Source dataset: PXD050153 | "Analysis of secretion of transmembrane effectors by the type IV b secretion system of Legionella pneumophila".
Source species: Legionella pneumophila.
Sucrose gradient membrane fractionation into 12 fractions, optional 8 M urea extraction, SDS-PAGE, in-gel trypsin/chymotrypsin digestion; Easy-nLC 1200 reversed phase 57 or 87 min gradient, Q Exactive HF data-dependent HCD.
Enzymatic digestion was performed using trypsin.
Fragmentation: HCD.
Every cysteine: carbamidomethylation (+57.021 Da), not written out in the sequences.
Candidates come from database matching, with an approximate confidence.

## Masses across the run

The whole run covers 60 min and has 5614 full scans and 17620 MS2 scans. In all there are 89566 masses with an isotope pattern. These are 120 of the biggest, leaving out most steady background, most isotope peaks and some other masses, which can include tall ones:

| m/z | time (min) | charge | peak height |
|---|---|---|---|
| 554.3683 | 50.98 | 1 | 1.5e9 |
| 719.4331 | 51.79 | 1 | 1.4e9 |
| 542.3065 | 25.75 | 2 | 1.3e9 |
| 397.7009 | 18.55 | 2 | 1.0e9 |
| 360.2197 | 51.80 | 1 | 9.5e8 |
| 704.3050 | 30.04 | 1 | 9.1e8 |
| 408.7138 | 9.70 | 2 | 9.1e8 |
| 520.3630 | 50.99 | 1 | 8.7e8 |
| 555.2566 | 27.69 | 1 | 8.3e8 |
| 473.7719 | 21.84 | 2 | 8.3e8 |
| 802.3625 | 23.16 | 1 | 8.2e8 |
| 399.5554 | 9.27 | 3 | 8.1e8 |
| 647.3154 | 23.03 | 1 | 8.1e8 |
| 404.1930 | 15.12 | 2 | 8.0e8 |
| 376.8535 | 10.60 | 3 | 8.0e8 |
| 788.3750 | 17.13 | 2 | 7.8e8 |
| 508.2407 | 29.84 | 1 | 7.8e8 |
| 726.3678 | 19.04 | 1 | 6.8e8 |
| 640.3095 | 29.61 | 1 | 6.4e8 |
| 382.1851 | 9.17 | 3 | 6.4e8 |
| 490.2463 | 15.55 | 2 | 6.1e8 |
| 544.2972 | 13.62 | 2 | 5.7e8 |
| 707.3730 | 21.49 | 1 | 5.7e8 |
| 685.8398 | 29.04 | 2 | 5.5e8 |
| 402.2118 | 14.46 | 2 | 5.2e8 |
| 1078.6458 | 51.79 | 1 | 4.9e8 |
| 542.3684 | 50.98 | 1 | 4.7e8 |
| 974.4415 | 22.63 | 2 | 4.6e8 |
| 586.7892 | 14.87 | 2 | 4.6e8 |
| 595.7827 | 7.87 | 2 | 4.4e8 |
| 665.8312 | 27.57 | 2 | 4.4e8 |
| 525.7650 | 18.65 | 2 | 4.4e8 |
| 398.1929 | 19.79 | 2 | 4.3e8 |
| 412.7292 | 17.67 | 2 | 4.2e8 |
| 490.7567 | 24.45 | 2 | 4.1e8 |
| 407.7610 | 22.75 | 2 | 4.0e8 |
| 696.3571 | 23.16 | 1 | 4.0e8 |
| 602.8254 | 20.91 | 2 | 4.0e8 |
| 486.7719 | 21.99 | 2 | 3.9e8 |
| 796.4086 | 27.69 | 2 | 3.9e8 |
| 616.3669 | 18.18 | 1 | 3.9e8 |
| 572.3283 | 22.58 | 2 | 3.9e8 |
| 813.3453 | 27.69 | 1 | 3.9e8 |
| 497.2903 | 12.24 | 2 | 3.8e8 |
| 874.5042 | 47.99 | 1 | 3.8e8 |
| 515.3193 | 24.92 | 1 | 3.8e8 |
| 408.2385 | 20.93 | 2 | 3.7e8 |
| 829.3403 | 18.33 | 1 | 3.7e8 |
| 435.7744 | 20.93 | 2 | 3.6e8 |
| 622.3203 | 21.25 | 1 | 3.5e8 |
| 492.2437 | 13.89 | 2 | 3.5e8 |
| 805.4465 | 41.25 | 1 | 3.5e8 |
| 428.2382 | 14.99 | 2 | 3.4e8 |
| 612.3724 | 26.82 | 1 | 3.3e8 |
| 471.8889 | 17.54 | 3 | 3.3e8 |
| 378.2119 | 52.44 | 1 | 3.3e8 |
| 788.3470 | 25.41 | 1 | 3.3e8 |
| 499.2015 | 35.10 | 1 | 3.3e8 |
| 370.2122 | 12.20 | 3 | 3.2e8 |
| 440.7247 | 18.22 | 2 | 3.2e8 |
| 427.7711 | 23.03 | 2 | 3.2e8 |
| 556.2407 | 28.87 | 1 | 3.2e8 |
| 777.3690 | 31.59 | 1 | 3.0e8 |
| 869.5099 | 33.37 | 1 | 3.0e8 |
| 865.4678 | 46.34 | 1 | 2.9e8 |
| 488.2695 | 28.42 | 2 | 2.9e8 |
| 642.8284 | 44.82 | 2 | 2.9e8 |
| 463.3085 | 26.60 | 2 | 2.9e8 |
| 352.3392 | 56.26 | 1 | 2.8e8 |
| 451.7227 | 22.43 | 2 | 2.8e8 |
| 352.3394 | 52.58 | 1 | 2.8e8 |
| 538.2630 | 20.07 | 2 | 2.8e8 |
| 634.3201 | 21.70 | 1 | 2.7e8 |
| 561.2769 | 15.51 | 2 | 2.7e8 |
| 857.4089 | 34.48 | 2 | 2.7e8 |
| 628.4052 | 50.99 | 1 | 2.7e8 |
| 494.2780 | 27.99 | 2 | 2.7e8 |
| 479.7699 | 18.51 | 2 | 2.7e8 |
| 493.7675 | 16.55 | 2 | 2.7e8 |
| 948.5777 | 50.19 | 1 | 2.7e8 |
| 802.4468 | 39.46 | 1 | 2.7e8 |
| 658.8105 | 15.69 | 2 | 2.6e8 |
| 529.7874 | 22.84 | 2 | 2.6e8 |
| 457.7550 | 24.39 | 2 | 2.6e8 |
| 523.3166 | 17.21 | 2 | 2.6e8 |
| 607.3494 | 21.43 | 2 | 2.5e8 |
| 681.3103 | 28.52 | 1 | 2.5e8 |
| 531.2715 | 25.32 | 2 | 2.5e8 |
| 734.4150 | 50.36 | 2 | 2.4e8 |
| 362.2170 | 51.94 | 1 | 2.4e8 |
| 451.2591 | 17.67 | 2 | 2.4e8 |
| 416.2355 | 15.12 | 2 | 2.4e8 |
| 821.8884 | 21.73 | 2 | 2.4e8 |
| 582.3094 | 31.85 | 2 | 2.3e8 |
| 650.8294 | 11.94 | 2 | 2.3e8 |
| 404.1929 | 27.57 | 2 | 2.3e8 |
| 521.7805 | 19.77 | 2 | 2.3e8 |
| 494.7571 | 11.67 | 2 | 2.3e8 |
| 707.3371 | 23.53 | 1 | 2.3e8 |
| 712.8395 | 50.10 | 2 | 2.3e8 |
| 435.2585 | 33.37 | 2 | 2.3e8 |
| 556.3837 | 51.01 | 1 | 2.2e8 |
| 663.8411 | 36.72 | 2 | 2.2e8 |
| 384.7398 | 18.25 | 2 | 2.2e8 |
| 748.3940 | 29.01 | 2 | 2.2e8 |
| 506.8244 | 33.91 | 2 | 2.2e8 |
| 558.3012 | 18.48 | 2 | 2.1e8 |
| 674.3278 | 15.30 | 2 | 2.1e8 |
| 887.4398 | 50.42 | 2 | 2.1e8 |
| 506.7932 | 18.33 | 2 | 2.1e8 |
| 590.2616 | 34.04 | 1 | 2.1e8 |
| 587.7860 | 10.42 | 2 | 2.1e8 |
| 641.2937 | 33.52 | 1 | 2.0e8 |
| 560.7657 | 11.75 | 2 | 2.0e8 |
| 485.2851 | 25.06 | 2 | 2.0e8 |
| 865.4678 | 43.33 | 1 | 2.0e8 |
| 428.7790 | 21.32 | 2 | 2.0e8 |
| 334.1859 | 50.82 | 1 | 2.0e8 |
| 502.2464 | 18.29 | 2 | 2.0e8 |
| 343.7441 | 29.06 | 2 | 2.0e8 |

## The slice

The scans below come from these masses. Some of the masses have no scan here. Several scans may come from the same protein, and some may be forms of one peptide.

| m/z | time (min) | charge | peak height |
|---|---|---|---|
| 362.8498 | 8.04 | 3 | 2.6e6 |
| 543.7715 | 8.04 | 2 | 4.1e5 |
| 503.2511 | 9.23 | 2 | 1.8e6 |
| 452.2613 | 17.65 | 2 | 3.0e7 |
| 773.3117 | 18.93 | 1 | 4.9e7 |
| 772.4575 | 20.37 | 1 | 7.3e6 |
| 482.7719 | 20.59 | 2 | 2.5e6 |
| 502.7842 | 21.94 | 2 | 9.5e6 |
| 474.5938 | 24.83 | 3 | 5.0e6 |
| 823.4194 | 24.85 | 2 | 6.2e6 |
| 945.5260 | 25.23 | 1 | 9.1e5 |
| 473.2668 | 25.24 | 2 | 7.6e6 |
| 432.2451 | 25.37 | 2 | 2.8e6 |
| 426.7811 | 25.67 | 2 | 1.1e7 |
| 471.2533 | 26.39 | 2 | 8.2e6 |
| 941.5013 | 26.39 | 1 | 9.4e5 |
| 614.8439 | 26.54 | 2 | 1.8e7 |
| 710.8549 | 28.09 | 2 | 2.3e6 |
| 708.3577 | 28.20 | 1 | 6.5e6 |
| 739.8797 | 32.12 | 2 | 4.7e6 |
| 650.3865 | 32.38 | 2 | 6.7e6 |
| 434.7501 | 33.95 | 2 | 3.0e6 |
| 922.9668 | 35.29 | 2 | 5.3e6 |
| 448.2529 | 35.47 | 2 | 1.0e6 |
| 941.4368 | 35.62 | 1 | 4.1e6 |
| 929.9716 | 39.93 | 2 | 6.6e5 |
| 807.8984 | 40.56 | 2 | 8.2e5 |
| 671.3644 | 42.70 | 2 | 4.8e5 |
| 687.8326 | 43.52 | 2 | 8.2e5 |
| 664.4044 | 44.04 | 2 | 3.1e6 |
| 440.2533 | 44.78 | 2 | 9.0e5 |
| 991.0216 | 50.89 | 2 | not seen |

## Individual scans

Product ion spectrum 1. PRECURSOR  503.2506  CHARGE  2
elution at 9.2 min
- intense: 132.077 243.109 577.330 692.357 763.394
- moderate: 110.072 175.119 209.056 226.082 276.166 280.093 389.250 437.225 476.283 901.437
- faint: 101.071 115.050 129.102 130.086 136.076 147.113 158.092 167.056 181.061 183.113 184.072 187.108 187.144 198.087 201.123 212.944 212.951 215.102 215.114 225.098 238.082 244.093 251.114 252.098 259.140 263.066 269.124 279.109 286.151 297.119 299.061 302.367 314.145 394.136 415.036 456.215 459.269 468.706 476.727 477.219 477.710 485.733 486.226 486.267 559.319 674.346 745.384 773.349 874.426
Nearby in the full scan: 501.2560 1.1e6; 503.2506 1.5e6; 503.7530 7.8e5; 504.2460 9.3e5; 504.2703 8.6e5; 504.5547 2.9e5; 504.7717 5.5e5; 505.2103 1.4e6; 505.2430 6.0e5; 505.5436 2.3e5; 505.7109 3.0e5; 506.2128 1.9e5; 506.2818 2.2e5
Fragment annotation: 175.12 y1 | 276.17 y2 | 389.25 y3 | 476.28 y4 | 577.33 y5 | 692.36 y6 | 763.39 y7 | 243.11 b2 | 314.15 b3 | 158.09 y1-NH3 | 259.14 y2-NH3 | 559.32 y5-H2O | 674.35 y6-H2O | 745.38 y7-H2O | 874.43 y8-NH3 | 437.23 y8-H2O(2+) | 225.10 b2-H2O | 226.08 b2-NH3 | 297.12 b3-NH3 | 215.11 a2 | 286.15 a3 | 183.11 internal SI-H2O | 201.12 internal SI | 101.07 immonium Q
Plausible peptides: {"NQADTSITR": "firm, 99%"}
Protein: histidine kinase (JBJ86_07375, A0AAN5PJA9)

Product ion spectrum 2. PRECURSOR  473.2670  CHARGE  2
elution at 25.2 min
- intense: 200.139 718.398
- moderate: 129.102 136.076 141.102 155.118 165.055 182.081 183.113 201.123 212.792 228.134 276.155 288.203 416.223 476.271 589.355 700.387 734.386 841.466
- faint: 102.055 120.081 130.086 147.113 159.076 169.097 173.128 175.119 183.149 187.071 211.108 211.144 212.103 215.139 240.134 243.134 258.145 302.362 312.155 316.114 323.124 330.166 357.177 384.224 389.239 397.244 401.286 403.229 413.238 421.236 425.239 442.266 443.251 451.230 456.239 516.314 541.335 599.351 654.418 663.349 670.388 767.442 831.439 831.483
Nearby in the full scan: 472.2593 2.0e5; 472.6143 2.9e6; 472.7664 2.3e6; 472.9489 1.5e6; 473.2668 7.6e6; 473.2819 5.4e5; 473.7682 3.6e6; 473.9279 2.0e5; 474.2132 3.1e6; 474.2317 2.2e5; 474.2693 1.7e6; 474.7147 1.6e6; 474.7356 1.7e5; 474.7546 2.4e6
Fragment annotation: 147.11 y1 | 276.16 y2 | 389.24 y3 | 476.27 y4 | 589.36 y5 | 718.40 y6 | 831.48 y7 | 228.13 b2 | 357.18 b3 | 129.10 y1-H2O | 130.09 y1-NH3 | 258.15 y2-H2O | 700.39 y6-H2O | 211.11 b2-NH3 | 200.14 a2 | 173.13 internal LS-CO | 183.11 internal LS-H2O | 201.12 internal LS | 215.14 internal IE-CO | 243.13 internal IE | 312.16 internal ELS-H2O | 330.17 internal ELS | 443.25 internal IELS | 102.06 immonium E
Plausible peptides: {"NIELSLEK": "firm, 99%"}
Protein: histidine kinase (JBJ86_07375, A0AAN5PJA9)
Apparently also in the isolation window: LPAM(+15.99)DLLR/2 at m/z 472.77, with 175.12 y1 | 211.14 b2 | 288.20 y2 | 401.29 y3 | 516.31 y4 | 663.35 y5 | 734.39 y6 | 831.44 y7

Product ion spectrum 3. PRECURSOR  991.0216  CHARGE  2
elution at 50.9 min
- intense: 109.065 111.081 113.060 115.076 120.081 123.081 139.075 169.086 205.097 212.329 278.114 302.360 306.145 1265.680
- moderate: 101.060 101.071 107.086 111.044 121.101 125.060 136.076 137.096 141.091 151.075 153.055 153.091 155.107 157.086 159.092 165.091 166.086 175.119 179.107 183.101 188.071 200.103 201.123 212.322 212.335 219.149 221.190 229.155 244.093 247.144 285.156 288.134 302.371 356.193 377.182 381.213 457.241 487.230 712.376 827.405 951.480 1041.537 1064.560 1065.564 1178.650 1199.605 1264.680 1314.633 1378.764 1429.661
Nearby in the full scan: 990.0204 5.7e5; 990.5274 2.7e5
Fragment annotation: 381.21 y3 | 951.48 y8 | 1064.56 y9 | 1264.68 y11 | 101.07 immonium Q | 120.08 immonium F | 1065.56 y9 M+1 | 1265.68 y11 M+1
Plausible peptides: {"SSAQDLLSIINDILDFSK with an M+2 precursor": "tentative, 50%", "anything else": "tentative, 50%"}
Protein: histidine kinase (JBJ86_07375, A0AAN5PJA9), if the peptide is right

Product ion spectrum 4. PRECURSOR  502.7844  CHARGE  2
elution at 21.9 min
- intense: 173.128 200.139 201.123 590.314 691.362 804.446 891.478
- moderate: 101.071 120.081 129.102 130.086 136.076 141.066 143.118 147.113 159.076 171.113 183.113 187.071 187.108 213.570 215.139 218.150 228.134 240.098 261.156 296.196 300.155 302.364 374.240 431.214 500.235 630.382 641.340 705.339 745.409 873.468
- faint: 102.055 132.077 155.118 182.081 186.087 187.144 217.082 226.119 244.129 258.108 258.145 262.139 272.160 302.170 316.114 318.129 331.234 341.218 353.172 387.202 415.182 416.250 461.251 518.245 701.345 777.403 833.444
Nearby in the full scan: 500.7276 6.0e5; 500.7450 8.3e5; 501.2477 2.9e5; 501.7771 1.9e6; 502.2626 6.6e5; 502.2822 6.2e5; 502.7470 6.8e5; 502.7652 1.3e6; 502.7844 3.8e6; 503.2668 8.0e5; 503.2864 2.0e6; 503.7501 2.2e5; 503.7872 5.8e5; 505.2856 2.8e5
Fragment annotation: 147.11 y1 | 261.16 y2 | 374.24 y3 | 590.31 y5 | 691.36 y6 | 804.45 y7 | 891.48 y8 | 201.12 b2 | 129.10 y1-H2O | 130.09 y1-NH3 | 244.13 y2-NH3 | 873.47 y8-H2O | 183.11 b2-H2O | 296.20 b3-H2O | 173.13 a2 | 187.14 internal LT-CO | 200.14 internal IN-CO | 215.14 internal LT | 217.08 internal SE | 228.13 internal IN | 302.17 internal SLT | 318.13 internal TSE | 431.21 internal LTSE | 102.06 immonium E
Plausible peptides: {"ISLTSEINK": "firm, 99%"}
Protein: histidine kinase (JBJ86_07375, A0AAN5PJA9)

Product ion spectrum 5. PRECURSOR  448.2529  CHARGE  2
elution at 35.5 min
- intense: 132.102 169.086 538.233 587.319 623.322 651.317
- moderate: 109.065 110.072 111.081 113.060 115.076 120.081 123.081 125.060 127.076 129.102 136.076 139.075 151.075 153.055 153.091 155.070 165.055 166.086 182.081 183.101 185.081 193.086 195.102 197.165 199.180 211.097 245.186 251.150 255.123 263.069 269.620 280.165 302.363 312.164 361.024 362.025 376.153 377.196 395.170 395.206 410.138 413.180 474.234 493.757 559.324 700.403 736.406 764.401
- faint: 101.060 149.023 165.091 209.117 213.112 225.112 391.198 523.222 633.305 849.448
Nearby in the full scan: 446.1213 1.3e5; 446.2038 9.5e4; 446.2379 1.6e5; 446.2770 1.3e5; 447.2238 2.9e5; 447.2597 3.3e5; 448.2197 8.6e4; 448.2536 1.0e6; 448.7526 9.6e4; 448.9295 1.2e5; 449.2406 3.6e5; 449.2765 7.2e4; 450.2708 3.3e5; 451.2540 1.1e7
Fragment annotation: 132.10 y1 | 245.19 y2 | 391.20 b3 | 538.23 b4 | 269.62 b4(2+) | 651.32 b5 | 764.40 b6 | 474.23 b4-CH4SO | 587.32 b5-CH4SO | 633.31 b5-H2O | 700.40 b6-CH4SO | 623.32 a5 | 736.41 a6 | 376.15 internal DM(+15.99)I | 410.14 internal FDM(+15.99) | 523.22 internal FDM(+15.99)I | 120.08 immonium F
Plausible peptides: {"KFDM(+15.99)ILL": "good, 95%"}
Protein: histidine kinase (JBJ86_07375, A0AAN5PJA9)

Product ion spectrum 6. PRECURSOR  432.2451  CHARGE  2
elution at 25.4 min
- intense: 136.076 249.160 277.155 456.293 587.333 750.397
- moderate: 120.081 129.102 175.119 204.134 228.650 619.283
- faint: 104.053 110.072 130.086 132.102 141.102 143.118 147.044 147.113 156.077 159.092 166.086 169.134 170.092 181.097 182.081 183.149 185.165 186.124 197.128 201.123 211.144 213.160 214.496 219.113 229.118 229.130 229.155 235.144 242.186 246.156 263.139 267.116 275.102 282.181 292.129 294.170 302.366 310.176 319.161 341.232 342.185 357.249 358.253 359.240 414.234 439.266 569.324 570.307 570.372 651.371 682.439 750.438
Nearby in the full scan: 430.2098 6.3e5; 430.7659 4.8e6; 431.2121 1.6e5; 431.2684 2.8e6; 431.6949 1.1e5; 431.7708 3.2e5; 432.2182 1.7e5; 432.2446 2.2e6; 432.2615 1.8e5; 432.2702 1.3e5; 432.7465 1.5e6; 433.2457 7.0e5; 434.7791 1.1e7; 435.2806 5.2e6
Fragment annotation: 175.12 y1 | 246.16 y2 | 359.24 y3 | 456.29 y4 | 228.65 y4(2+) | 587.33 y5 | 294.17 y5(2+) | 750.40 y6 | 277.16 b2 | 229.13 y2-NH3 | 341.23 y3-H2O | 439.27 y4-NH3 | 570.31 y5-NH3 | 249.16 a2 | 183.15 internal PI-CO | 211.14 internal PI | 282.18 internal PIA | 342.19 internal MPI | 104.05 immonium M | 136.08 immonium Y
Plausible peptides: {"IYMPIAR": "firm, 99%"}
Protein: histidine kinase (JBJ86_07375, A0AAN5PJA9)

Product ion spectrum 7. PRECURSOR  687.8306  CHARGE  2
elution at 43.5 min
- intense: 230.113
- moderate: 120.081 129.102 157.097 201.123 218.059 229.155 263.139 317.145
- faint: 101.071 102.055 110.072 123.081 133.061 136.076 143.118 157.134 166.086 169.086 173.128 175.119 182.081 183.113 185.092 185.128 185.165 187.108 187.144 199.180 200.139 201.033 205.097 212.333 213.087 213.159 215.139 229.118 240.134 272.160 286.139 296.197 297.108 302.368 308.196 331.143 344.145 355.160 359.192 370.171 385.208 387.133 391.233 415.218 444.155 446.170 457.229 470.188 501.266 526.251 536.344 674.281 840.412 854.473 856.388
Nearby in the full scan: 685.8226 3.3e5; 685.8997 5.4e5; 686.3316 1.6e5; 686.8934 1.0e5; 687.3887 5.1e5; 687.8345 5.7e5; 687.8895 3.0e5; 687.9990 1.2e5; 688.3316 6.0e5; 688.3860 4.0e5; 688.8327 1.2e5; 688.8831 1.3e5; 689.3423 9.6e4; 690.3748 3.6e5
Fragment annotation: 133.06 y1 | 230.11 y2 | 317.15 y3 | 501.27 y5 | 218.06 b2 | 331.14 b3 | 446.17 b4 | 674.28 b6 | 213.09 y2-NH3 | 370.17 y4-H2O | 856.39 b8-H2O | 272.16 internal SLA | 344.15 internal DEV | 359.19 internal SLAS | 457.23 internal IDEV | 102.06 immonium E
Plausible peptides: {"GCIDEVLSLASPN": "firm, 99%"}
Protein: histidine kinase (JBJ86_07375, A0AAN5PJA9)

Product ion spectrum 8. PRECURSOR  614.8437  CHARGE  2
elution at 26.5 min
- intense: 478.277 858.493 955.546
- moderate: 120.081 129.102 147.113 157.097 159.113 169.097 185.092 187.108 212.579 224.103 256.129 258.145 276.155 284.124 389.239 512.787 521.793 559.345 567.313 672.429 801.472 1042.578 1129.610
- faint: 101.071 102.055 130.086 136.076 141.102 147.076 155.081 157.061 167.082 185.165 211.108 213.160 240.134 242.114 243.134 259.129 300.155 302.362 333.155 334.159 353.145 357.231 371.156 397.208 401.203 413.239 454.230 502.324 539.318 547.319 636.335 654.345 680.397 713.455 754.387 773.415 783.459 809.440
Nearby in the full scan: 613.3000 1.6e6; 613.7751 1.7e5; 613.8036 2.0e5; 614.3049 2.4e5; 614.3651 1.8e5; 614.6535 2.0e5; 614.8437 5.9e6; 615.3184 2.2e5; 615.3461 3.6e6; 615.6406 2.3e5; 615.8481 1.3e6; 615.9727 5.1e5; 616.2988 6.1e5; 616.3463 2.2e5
Fragment annotation: 147.11 y1 | 276.16 y2 | 389.24 y3 | 502.32 y4 | 559.35 y5 | 672.43 y6 | 801.47 y7 | 858.49 y8 | 955.55 y9 | 478.28 y9(2+) | 1042.58 y10 | 521.79 y10(2+) | 1129.61 y11 | 187.11 b2 | 129.10 y1-H2O | 130.09 y1-NH3 | 258.15 y2-H2O | 259.13 y2-NH3 | 783.46 y7-H2O | 512.79 y10-H2O(2+) | 169.10 b2-H2O | 256.13 b3-H2O | 159.11 a2 | 155.08 internal PG | 157.10 internal SP-CO | 167.08 internal SP-H2O | 185.09 internal SP | 224.10 internal SPG-H2O | 242.11 internal SPG | 243.13 internal EL | 284.12 internal PGE | 300.16 internal GEL | 371.16 internal SPGE | 397.21 internal PGEL | 413.24 internal ELGI | 454.23 internal PGELG | 567.31 internal PGELGI | 102.06 immonium E
Plausible peptides: {"VSSPGELGIIEK": "firm, 99%"}
Protein: histidine kinase (JBJ86_07375, A0AAN5PJA9)

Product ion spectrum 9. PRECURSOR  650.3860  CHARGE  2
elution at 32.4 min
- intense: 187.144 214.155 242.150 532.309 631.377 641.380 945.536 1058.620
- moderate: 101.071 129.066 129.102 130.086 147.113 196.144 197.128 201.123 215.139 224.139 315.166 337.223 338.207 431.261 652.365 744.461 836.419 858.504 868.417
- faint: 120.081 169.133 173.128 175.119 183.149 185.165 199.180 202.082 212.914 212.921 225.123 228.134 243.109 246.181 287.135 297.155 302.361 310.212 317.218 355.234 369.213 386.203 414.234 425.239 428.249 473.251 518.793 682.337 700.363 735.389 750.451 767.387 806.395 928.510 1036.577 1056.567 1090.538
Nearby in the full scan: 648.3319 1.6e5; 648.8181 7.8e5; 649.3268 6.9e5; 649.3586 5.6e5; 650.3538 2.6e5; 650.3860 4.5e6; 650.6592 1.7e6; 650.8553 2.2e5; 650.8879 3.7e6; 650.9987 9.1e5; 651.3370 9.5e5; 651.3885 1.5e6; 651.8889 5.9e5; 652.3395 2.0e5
Fragment annotation: 147.11 y1 | 246.18 y2 | 317.22 y3 | 431.26 y4 | 532.31 y5 | 631.38 y6 | 744.46 y7 | 858.50 y8 | 945.54 y9 | 1058.62 y10 | 242.15 b2 | 355.23 b3 | 129.10 y1-H2O | 130.09 y1-NH3 | 414.23 y4-NH3 | 928.51 y9-NH3 | 224.14 b2-H2O | 225.12 b2-NH3 | 337.22 b3-H2O | 338.21 b3-NH3 | 425.24 b4-NH3 | 652.37 b6-NH3 | 750.45 b7-H2O | 1036.58 b10-H2O | 101.07 a1 | 214.16 a2 | 641.38 prec-H2O(2+) | 173.13 internal IS-CO | 201.12 internal IS | 202.08 internal SN | 228.13 internal NL | 287.14 internal TNA | 297.16 internal ISN-H2O | 315.17 internal ISN | 386.20 internal VTNA | 428.25 internal IISN
Plausible peptides: {"QIISNLVTNAVK": "firm, 99%"}
Protein: histidine kinase (JBJ86_07375, A0AAN5PJA9)

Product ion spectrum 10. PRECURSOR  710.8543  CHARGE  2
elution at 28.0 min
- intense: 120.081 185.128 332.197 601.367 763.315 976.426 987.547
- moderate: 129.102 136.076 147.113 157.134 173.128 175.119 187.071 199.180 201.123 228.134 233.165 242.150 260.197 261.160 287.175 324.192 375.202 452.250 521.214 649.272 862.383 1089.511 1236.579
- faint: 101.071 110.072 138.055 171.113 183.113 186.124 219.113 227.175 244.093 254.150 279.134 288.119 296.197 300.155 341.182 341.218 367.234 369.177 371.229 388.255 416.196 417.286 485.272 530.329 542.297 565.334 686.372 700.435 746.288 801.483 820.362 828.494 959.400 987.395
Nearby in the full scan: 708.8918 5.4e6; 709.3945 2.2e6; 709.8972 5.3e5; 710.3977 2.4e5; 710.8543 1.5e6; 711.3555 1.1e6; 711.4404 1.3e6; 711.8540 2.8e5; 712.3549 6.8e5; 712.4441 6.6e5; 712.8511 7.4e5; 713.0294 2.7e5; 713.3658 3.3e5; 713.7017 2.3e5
Fragment annotation: 175.12 y1 | 521.21 y4 | 649.27 y5 | 763.32 y6 | 862.38 y7 | 976.43 y8 | 1089.51 y9 | 1236.58 y10 | 185.13 b2 | 332.20 b3 | 746.29 y6-NH3 | 959.40 y8-NH3 | 542.30 b5-NH3 | 157.13 a2 | 219.11 internal AF | 228.13 internal IN | 233.17 internal FI-CO | 261.16 internal FI | 375.20 internal FIN | 101.07 immonium Q | 120.08 immonium F
Plausible peptides: {"IAFINVNQGCER": "firm, 99%"}
Protein: histidine kinase (JBJ86_07375, A0AAN5PJA9)

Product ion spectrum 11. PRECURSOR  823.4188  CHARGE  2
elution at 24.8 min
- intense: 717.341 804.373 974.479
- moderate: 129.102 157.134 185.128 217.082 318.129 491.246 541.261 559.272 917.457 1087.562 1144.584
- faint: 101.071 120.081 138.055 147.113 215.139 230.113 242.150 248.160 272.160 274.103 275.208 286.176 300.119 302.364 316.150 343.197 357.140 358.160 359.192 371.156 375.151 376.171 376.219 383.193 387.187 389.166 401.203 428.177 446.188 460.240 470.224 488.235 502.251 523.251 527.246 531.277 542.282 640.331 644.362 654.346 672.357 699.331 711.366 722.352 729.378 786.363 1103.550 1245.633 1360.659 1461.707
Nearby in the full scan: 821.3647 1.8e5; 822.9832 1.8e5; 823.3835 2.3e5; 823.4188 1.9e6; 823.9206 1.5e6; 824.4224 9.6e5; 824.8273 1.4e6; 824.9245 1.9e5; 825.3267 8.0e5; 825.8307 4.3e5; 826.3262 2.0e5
Fragment annotation: 147.11 y1 | 248.16 y2 | 376.22 y3 | 491.25 y4 | 717.34 y6 | 804.37 y7 | 917.46 y8 | 974.48 y9 | 1087.56 y10 | 1144.58 y11 | 1245.63 y12 | 1360.66 y13 | 1461.71 y14 | 185.13 b2 | 286.18 b3 | 401.20 b4 | 502.25 b5 | 559.27 b6 | 672.36 b7 | 729.38 b8 | 129.10 y1-H2O | 359.19 y3-NH3 | 699.33 y6-H2O | 786.36 y7-H2O | 722.35 y14-H2O(2+) | 383.19 b4-H2O | 541.26 b6-H2O | 654.35 b7-H2O | 711.37 b8-H2O | 157.13 a2 | 531.28 a6 | 644.36 a7 | 215.14 internal IT | 217.08 internal TD | 230.11 internal QT | 272.16 internal TGI | 274.10 internal DTG | 300.12 internal TDT-H2O | 318.13 internal TDT | 375.15 internal TDTG | 387.19 internal DTGI | 101.07 immonium Q
Plausible peptides: {"AITDTGIGISPEDQTK": "firm, 99%"}
Protein: histidine kinase (JBJ86_07375, A0AAN5PJA9)

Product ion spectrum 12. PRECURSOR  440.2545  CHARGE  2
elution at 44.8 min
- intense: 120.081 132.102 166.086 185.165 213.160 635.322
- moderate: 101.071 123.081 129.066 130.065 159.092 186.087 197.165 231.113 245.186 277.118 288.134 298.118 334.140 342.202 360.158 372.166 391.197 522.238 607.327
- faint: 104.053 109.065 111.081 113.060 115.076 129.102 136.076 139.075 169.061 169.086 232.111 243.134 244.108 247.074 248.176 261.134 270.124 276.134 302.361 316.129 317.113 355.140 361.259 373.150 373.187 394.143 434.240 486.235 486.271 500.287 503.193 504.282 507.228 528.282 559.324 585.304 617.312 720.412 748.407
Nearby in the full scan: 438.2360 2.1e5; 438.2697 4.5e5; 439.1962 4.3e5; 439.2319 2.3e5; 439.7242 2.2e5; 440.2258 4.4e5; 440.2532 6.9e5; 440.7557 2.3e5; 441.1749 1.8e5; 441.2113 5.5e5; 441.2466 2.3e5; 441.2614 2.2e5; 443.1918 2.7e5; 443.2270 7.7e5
Relative to scan 5, the neutral mass is about 16.00 Da lighter. The peaks in common include that scan's b3, y1 and y2. Shifted by that mass: scan 5's b4 to 522.24, b5 to 635.32, b6 to 748.41.
Fragment annotation: 132.10 y1 | 245.19 y2 | 391.20 b3 | 522.24 b4 | 635.32 b5 | 748.41 b6 | 373.19 b3-H2O | 617.31 b5-H2O | 248.18 a2 | 607.33 a5 | 720.41 a6 | 360.16 internal DMI | 394.14 internal FDM | 507.23 internal FDMI | 104.05 immonium M | 120.08 immonium F
Plausible peptides: {"KFDMILL": "good, 90%"}
Protein: histidine kinase (JBJ86_07375, A0AAN5PJA9)

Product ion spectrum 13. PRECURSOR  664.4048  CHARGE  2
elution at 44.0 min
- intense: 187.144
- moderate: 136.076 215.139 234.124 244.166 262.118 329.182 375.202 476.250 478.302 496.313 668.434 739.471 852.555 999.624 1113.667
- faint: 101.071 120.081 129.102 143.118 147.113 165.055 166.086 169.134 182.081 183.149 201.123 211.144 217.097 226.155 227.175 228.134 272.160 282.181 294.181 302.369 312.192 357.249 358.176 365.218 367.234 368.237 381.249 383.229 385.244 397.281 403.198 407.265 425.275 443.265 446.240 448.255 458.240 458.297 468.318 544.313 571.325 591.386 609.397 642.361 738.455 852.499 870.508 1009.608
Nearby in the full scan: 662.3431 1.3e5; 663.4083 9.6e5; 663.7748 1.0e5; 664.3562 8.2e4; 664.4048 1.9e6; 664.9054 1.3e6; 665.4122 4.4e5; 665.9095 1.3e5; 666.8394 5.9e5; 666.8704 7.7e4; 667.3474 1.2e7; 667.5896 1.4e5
Fragment annotation: 147.11 y1 | 244.17 y2 | 357.25 y3 | 458.30 y4 | 668.43 y6 | 739.47 y7 | 852.56 y8 | 999.62 y9 | 1113.67 y10 | 215.14 b2 | 329.18 b3 | 476.25 b4 | 870.51 b8 | 129.10 y1-H2O | 226.16 y2-H2O | 458.24 b4-H2O | 571.33 b5-H2O | 642.36 b6-H2O | 852.50 b8-H2O | 187.14 a2 | 448.26 a4 | 183.15 internal PI-CO | 211.14 internal PI | 228.13 internal IN | 234.12 internal NF-CO | 262.12 internal NF | 282.18 internal IAP | 294.18 internal PIT-H2O | 312.19 internal PIT | 375.20 internal INF | 383.23 internal APIT | 425.28 internal PITI | 446.24 internal NFIA | 120.08 immonium F
Plausible peptides: {"TINFIAPITIPK": "firm, 99%"}
Protein: histidine kinase (JBJ86_07375, A0AAN5PJA9)

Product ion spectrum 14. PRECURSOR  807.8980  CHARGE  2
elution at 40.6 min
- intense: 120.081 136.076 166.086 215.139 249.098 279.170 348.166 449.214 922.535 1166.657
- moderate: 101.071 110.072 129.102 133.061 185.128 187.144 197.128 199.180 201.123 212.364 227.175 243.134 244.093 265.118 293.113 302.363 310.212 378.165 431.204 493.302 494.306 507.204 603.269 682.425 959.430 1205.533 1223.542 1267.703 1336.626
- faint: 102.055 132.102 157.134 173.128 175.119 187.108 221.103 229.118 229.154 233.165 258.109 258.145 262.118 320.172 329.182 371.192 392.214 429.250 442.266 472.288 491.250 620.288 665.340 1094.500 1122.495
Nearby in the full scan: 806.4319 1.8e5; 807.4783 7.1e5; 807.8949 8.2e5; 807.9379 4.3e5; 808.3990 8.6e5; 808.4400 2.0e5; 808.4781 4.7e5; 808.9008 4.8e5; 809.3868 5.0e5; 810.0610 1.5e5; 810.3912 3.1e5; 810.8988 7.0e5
Fragment annotation: 166.09 y1 | 279.17 y2 | 493.30 y4 | 243.13 b2 | 371.19 b3 | 959.43 b8 | 1122.50 b9 | 1223.54 b10 | 1336.63 b11 | 1205.53 b10-H2O | 603.27 b10-H2O(2+) | 215.14 a2 | 1094.50 a9 | 101.07 immonium Q | 102.06 immonium E | 120.08 immonium F | 136.08 immonium Y
Plausible peptides: {"IEQETDKDYTLLF": "firm, 99%"}
Protein: histidine kinase (JBJ86_07375, A0AAN5PJA9)

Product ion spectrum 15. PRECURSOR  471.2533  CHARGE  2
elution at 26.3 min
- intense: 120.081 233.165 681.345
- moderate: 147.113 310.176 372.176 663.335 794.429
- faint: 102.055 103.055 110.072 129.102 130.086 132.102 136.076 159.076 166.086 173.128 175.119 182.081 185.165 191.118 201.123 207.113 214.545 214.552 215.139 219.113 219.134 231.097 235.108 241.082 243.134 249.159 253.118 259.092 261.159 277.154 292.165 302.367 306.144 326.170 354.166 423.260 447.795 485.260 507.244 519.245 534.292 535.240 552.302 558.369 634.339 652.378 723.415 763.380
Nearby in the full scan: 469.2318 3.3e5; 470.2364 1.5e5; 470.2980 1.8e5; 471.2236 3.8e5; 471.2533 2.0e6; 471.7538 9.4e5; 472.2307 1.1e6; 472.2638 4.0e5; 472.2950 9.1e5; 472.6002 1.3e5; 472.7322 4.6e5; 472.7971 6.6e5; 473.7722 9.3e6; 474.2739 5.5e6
Fragment annotation: 147.11 y1 | 310.18 y2 | 423.26 y3 | 552.30 y4 | 681.35 y5 | 794.43 y6 | 261.16 b2 | 519.25 b4 | 129.10 y1-H2O | 130.09 y1-NH3 | 292.17 y2-H2O | 534.29 y4-H2O | 663.34 y5-H2O | 233.17 a2 | 215.14 internal IE-CO | 231.10 internal EE-CO | 241.08 internal EE-H2O | 243.13 internal IE | 249.16 internal LY-CO | 259.09 internal EE | 277.15 internal LY | 354.17 internal IEE-H2O | 372.18 internal IEE | 485.26 internal IEEL | 535.24 internal EELY | 102.06 immonium E | 120.08 immonium F | 136.08 immonium Y
Plausible peptides: {"FIEELYK": "firm, 99%"}
Protein: histidine kinase (JBJ86_07375, A0AAN5PJA9)

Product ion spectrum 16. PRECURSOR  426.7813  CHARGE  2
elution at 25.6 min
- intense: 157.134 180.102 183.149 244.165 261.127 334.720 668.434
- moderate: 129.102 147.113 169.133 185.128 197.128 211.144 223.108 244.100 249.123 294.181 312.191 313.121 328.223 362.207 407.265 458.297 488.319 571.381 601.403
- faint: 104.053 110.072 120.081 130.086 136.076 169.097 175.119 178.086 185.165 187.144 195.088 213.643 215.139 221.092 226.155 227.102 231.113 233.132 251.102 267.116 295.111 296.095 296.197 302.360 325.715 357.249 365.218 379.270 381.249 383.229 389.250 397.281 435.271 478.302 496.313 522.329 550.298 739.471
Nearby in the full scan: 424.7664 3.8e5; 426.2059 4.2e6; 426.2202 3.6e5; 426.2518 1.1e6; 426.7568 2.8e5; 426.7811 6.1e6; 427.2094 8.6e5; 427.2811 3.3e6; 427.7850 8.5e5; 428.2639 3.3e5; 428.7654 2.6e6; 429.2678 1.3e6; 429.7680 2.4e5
Compared with scan 13, the neutral mass is about 475.25 Da lighter. Recurring here: scan 13's y1, y2, y3, y4, y6 and y7.
Fragment annotation: 147.11 y1 | 244.17 y2 | 357.25 y3 | 458.30 y4 | 571.38 y5 | 668.43 y6 | 334.72 y6(2+) | 739.47 y7 | 185.13 b2 | 496.31 b5 | 129.10 y1-H2O | 130.09 y1-NH3 | 226.16 y2-H2O | 325.72 y6-H2O(2+) | 478.30 b5-H2O | 157.13 a2 | 294.18 internal PIT-H2O | 312.19 internal PIT | 328.22 internal ITI | 383.23 internal APIT | 522.33 internal PITIP
Plausible peptides: {"IAPITIPK": "firm, 99%"}
Protein: histidine kinase (JBJ86_07375, A0AAN5PJA9)

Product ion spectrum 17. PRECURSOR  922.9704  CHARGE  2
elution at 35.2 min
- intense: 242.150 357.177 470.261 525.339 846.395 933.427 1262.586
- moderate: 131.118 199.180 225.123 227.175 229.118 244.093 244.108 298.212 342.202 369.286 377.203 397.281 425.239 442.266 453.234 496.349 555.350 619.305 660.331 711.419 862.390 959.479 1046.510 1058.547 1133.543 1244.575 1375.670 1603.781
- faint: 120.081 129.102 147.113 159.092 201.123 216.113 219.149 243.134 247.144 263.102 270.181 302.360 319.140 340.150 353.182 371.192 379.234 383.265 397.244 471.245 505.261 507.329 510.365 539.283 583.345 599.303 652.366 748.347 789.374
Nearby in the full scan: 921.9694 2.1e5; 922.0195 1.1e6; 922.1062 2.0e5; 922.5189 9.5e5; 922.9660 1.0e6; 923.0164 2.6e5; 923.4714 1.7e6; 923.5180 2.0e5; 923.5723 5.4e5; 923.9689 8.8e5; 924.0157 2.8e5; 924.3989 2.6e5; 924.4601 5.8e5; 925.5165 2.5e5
Fragment annotation: 147.11 y1 | 377.20 y3 | 505.26 y4 | 619.31 y5 | 748.35 y6 | 862.39 y7 | 933.43 y8 | 1046.51 y9 | 1133.54 y10 | 1262.59 y11 | 1375.67 y12 | 1603.78 y14 | 242.15 b2 | 357.18 b3 | 470.26 b4 | 583.35 b5 | 129.10 y1-H2O | 1244.58 y11-H2O | 225.12 b2-NH3 | 340.15 b3-NH3 | 453.23 b4-NH3 | 442.27 a4 | 555.35 a5 | 199.18 internal LI-CO | 201.12 internal SI | 227.18 internal LI | 229.12 internal DL | 243.13 internal IE | 244.09 internal QD | 342.20 internal DLI | 471.25 internal DLIE
Plausible peptides: {"LQDLIESIANENQTEK": "firm, 99%"}
Protein: histidine kinase (JBJ86_07375, A0AAN5PJA9)

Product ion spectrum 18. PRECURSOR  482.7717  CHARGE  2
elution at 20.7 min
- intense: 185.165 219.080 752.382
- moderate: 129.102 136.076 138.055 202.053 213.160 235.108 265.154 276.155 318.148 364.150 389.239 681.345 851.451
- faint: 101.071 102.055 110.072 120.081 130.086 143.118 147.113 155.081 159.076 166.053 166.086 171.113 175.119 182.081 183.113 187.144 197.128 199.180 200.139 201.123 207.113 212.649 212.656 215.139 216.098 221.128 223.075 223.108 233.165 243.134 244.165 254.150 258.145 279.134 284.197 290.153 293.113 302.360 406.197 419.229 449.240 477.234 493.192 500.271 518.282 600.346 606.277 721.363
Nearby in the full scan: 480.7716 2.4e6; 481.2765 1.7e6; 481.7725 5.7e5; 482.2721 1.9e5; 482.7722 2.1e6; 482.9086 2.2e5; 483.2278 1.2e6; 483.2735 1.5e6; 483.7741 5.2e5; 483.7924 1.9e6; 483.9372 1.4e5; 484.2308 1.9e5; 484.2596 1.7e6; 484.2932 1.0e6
Fragment annotation: 147.11 y1 | 276.16 y2 | 389.24 y3 | 518.28 y4 | 681.35 y5 | 752.38 y6 | 851.45 y7 | 213.16 b2 | 284.20 b3 | 129.10 y1-H2O | 130.09 y1-NH3 | 258.15 y2-H2O | 500.27 y4-H2O | 185.17 a2 | 143.12 internal VA-CO | 171.11 internal VA | 207.11 internal AY-CO | 215.14 internal EI-CO | 235.11 internal AY | 243.13 internal EI | 293.11 internal YE | 364.15 internal AYE | 406.20 internal YEI | 477.23 internal AYEI | 102.06 immonium E | 136.08 immonium Y
Plausible peptides: {"LVAYEIEK": "firm, 99%"}
Protein: histidine kinase (JBJ86_07375, A0AAN5PJA9)

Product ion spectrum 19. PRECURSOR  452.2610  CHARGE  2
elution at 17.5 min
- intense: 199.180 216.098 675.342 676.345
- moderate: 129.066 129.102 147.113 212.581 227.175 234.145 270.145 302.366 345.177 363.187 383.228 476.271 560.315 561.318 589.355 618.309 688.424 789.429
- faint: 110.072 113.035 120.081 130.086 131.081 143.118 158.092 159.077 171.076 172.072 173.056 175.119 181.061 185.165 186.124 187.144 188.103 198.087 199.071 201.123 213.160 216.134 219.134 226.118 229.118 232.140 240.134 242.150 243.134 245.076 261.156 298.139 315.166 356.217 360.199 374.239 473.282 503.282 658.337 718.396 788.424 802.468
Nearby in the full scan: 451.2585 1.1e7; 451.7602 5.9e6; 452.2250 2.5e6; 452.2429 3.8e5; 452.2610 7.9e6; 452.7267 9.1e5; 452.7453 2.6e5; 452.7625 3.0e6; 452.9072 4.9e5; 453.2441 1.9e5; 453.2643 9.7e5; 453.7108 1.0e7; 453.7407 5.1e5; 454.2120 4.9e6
Fragment annotation: 147.11 y1 | 234.15 y2 | 363.19 y3 | 476.27 y4 | 589.36 y5 | 688.42 y6 | 802.47 y7 | 216.10 b2 | 315.17 b3 | 129.10 y1-H2O | 130.09 y1-NH3 | 216.13 y2-H2O | 345.18 y3-H2O | 198.09 b2-H2O | 199.07 b2-NH3 | 298.14 b3-NH3 | 188.10 a2 | 356.22 internal LLE
Plausible peptides: {"TNVLLESK": "firm, 99%"}
Protein: histidine kinase (JBJ86_07375, A0AAN5PJA9)

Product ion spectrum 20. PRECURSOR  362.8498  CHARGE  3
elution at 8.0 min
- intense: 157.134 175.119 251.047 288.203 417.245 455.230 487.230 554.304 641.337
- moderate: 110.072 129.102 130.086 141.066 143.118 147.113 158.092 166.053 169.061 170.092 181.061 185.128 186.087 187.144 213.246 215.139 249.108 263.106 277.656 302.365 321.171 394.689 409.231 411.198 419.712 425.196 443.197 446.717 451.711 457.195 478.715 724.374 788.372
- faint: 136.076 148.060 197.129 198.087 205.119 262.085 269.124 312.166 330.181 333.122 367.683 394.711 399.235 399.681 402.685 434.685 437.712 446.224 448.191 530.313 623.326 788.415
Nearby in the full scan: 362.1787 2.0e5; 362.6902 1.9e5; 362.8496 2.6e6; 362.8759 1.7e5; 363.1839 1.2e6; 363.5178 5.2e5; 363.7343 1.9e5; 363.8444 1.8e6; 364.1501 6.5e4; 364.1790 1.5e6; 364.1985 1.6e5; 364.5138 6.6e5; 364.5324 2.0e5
Fragment annotation: 175.12 y1 | 288.20 y2 | 417.25 y3 | 554.30 y4 | 277.66 y4(2+) | 641.34 y5 | 321.17 y5(2+) | 788.37 y6 | 394.69 y6(2+) | 451.71 y7(2+) | 487.23 y8(2+) | 185.13 b2 | 158.09 y1-NH3 | 399.24 y3-H2O | 623.33 y5-H2O | 312.17 y5-H2O(2+) | 724.37 y6-CH4SO | 419.71 y7-CH4SO(2+) | 443.20 y7-NH3(2+) | 455.23 y8-CH4SO(2+) | 478.72 y8-NH3(2+) | 157.13 a2 | 186.09 internal AN | 262.09 internal NM(+15.99) | 333.12 internal ANM(+15.99) | 110.07 immonium H
Plausible peptides: {"IANM(+15.99)SHEIR": "firm, 99%"}
Protein: histidine kinase (JBJ86_07375, A0AAN5PJA9)

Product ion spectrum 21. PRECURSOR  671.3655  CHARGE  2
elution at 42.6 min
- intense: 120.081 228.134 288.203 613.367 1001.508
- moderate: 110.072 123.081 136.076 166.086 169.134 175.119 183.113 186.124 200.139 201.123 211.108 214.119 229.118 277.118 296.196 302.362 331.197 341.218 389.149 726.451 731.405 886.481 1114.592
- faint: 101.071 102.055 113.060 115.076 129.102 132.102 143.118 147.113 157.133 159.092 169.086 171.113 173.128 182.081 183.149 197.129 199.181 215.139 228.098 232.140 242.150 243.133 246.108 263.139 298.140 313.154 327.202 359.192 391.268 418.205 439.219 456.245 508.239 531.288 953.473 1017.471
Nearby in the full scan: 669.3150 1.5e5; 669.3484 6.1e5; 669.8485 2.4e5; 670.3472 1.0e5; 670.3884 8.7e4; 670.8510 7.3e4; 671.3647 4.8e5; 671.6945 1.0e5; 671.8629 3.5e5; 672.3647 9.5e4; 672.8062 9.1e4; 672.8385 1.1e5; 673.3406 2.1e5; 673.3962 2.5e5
Fragment annotation: 175.12 y1 | 288.20 y2 | 613.37 y5 | 726.45 y6 | 886.48 y7 | 1001.51 y8 | 1114.59 y9 | 228.13 b2 | 341.22 b3 | 456.25 b4 | 211.11 b2-NH3 | 439.22 b4-NH3 | 200.14 a2 | 201.12 internal LD-CO | 229.12 internal LD | 389.15 internal LDC
Plausible peptides: {"LNLDCIPLDIR": "firm, 99%"}
Protein: histidine kinase (JBJ86_07375, A0AAN5PJA9)

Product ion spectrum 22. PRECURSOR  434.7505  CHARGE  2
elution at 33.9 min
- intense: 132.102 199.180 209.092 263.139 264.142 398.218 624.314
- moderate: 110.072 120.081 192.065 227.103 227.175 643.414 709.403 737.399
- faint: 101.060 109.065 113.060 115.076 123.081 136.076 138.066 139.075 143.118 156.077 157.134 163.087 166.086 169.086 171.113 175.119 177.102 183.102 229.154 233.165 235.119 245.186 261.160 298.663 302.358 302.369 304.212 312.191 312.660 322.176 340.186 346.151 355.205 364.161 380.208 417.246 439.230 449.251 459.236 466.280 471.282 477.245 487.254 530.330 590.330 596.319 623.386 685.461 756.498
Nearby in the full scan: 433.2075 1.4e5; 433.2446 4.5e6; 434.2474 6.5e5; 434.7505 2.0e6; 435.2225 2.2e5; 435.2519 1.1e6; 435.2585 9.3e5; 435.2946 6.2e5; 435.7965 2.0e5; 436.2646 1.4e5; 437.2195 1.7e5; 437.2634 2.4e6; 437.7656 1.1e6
Fragment annotation: 132.10 y1 | 245.19 y2 | 471.28 y4 | 261.16 b2 | 398.22 b3 | 624.31 b5 | 312.66 b5(2+) | 737.40 b6 | 227.18 y2-H2O | 590.33 y5-H2O | 380.21 b3-H2O | 233.17 a2 | 596.32 a5 | 709.40 a6 | 322.18 internal PEI-H2O | 340.19 internal PEI | 346.15 internal HPE-H2O | 364.16 internal HPE | 477.25 internal LHPE | 110.07 immonium H | 120.08 immonium F
Plausible peptides: {"FLHPEIL": "fair, 75%", "anything else": "speculative, 25%"}
Protein: histidine kinase (JBJ86_07375, A0AAN5PJA9), if the peptide is right

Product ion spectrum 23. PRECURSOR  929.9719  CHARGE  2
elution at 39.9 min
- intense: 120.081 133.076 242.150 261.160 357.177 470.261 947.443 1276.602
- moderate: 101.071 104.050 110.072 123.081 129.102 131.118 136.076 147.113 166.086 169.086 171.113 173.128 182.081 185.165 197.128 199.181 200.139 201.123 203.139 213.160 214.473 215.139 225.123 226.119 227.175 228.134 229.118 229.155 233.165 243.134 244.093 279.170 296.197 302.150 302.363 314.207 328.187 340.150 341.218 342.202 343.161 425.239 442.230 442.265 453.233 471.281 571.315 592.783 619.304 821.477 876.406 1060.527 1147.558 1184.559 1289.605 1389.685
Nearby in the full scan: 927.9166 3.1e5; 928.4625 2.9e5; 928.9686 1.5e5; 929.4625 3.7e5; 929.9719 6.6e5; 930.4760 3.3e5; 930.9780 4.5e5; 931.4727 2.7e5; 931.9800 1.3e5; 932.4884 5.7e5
Against scan 17, this peptide measures about 14.00 Da heavier. The peaks in common include scan 17's b2, b3, b4, y1 and y5. Shifted by that mass: that scan's y7 to 876.41, y8 to 947.44, y9 to 1060.53, y10 to 1147.56, y11 to 1276.60.
Fragment annotation: 147.11 y1 | 619.30 y5 | 876.41 y7 | 947.44 y8 | 1060.53 y9 | 1147.56 y10 | 1276.60 y11 | 1389.69 y12 | 242.15 b2 | 357.18 b3 | 470.26 b4 | 129.10 y1-H2O | 225.12 b2-NH3 | 340.15 b3-NH3 | 453.23 b4-NH3 | 442.27 a4 | 342.20 internal DLI | 442.23 internal IANE(+14.02) | 101.07 immonium Q
Plausible peptides: {"LQDLIESIANE(+14.02)NQTEK": "good, 85%", "anything else": "speculative, 15%"}
Protein: histidine kinase (JBJ86_07375, A0AAN5PJA9)

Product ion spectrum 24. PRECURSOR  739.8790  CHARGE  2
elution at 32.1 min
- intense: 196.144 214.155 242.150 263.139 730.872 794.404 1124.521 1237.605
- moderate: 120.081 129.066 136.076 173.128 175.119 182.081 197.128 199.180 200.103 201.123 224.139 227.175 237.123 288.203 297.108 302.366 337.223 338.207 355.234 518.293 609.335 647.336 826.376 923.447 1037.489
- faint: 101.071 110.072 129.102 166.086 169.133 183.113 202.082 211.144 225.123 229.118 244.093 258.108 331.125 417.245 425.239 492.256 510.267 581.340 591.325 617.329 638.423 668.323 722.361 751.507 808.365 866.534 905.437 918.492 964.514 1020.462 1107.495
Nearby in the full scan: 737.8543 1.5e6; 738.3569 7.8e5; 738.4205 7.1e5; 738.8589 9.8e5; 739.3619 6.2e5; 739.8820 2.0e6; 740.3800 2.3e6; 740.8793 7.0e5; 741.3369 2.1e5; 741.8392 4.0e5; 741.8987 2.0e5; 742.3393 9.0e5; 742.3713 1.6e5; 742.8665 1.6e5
Fragment annotation: 175.12 y1 | 288.20 y2 | 417.25 y3 | 518.29 y4 | 647.34 y5 | 794.40 y6 | 923.45 y7 | 1037.49 y8 | 1124.52 y9 | 1237.61 y10 | 242.15 b2 | 355.23 b3 | 905.44 y7-H2O | 1020.46 y8-NH3 | 1107.50 y9-NH3 | 224.14 b2-H2O | 225.12 b2-NH3 | 337.22 b3-H2O | 338.21 b3-NH3 | 425.24 b4-NH3 | 668.32 b6-NH3 | 101.07 a1 | 214.16 a2 | 730.87 prec-H2O(2+) | 173.13 internal LS-CO | 183.11 internal LS-H2O | 199.18 internal IL-CO | 201.12 internal LS | 202.08 internal SN | 227.18 internal IL | 244.09 internal NE | 331.13 internal SNE | 120.08 immonium F
Plausible peptides: {"QILSNEFETEIR": "firm, 99%"}
Protein: histidine kinase (JBJ86_07375, A0AAN5PJA9)

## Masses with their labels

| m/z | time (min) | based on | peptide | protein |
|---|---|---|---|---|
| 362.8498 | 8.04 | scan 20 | IANM(+15.99)SHEIR | histidine kinase (A0AAN5PJA9) |
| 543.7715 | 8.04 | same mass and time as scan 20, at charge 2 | IANM(+15.99)SHEIR | histidine kinase (A0AAN5PJA9) |
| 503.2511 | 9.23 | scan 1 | NQADTSITR | histidine kinase (A0AAN5PJA9) |
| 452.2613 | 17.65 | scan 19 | TNVLLESK | histidine kinase (A0AAN5PJA9) |
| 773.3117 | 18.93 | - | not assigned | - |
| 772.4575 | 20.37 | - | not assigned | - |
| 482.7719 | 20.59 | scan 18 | LVAYEIEK | histidine kinase (A0AAN5PJA9) |
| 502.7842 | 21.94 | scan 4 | ISLTSEINK | histidine kinase (A0AAN5PJA9) |
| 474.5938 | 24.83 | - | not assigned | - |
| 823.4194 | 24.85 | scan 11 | AITDTGIGISPEDQTK | histidine kinase (A0AAN5PJA9) |
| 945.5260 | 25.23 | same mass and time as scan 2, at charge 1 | NIELSLEK | histidine kinase (A0AAN5PJA9) |
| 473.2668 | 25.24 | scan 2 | NIELSLEK | histidine kinase (A0AAN5PJA9) |
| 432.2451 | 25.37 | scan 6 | IYMPIAR | histidine kinase (A0AAN5PJA9) |
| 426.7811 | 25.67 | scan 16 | IAPITIPK | histidine kinase (A0AAN5PJA9) |
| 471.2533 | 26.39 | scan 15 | FIEELYK | histidine kinase (A0AAN5PJA9) |
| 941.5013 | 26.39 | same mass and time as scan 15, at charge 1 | FIEELYK | histidine kinase (A0AAN5PJA9) |
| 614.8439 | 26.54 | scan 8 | VSSPGELGIIEK | histidine kinase (A0AAN5PJA9) |
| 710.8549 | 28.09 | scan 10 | IAFINVNQGCER | histidine kinase (A0AAN5PJA9) |
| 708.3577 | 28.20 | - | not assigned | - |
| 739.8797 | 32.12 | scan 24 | QILSNEFETEIR | histidine kinase (A0AAN5PJA9) |
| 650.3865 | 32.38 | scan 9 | QIISNLVTNAVK | histidine kinase (A0AAN5PJA9) |
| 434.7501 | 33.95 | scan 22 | FLHPEIL (uncertain) | histidine kinase (A0AAN5PJA9), if the peptide is right |
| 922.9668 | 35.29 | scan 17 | LQDLIESIANENQTEK | histidine kinase (A0AAN5PJA9) |
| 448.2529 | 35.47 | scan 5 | KFDM(+15.99)ILL | histidine kinase (A0AAN5PJA9) |
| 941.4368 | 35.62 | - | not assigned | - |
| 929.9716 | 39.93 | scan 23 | LQDLIESIANE(+14.02)NQTEK | histidine kinase (A0AAN5PJA9) |
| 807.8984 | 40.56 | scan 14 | IEQETDKDYTLLF | histidine kinase (A0AAN5PJA9) |
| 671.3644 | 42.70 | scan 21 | LNLDCIPLDIR | histidine kinase (A0AAN5PJA9) |
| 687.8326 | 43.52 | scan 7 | GCIDEVLSLASPN | histidine kinase (A0AAN5PJA9) |
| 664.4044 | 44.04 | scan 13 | TINFIAPITIPK | histidine kinase (A0AAN5PJA9) |
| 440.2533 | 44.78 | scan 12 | KFDMILL | histidine kinase (A0AAN5PJA9) |
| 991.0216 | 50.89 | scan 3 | SSAQDLLSIINDILDFSK with an M+2 precursor (uncertain) | histidine kinase (A0AAN5PJA9), if the peptide is right |

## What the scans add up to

- Scans 1, 2, 4, 5, 6, 7, 8, 9, 10, 11, 12, 13, 14, 15, 16, 17, 18, 19, 20, 21, 23 and 24: 20 peptides of histidine kinase (JBJ86_07375, A0AAN5PJA9). These scans cover residues 127-138, 207-213, 220-243, 281-288, 302-310, 320-327, 364-387, 416-427, 440-468, 474-482, 505-513, 526-533, 589-600, 643-658, 718-724 and 824-830 of its 910 residues. Scans 3 and 22 may belong here too.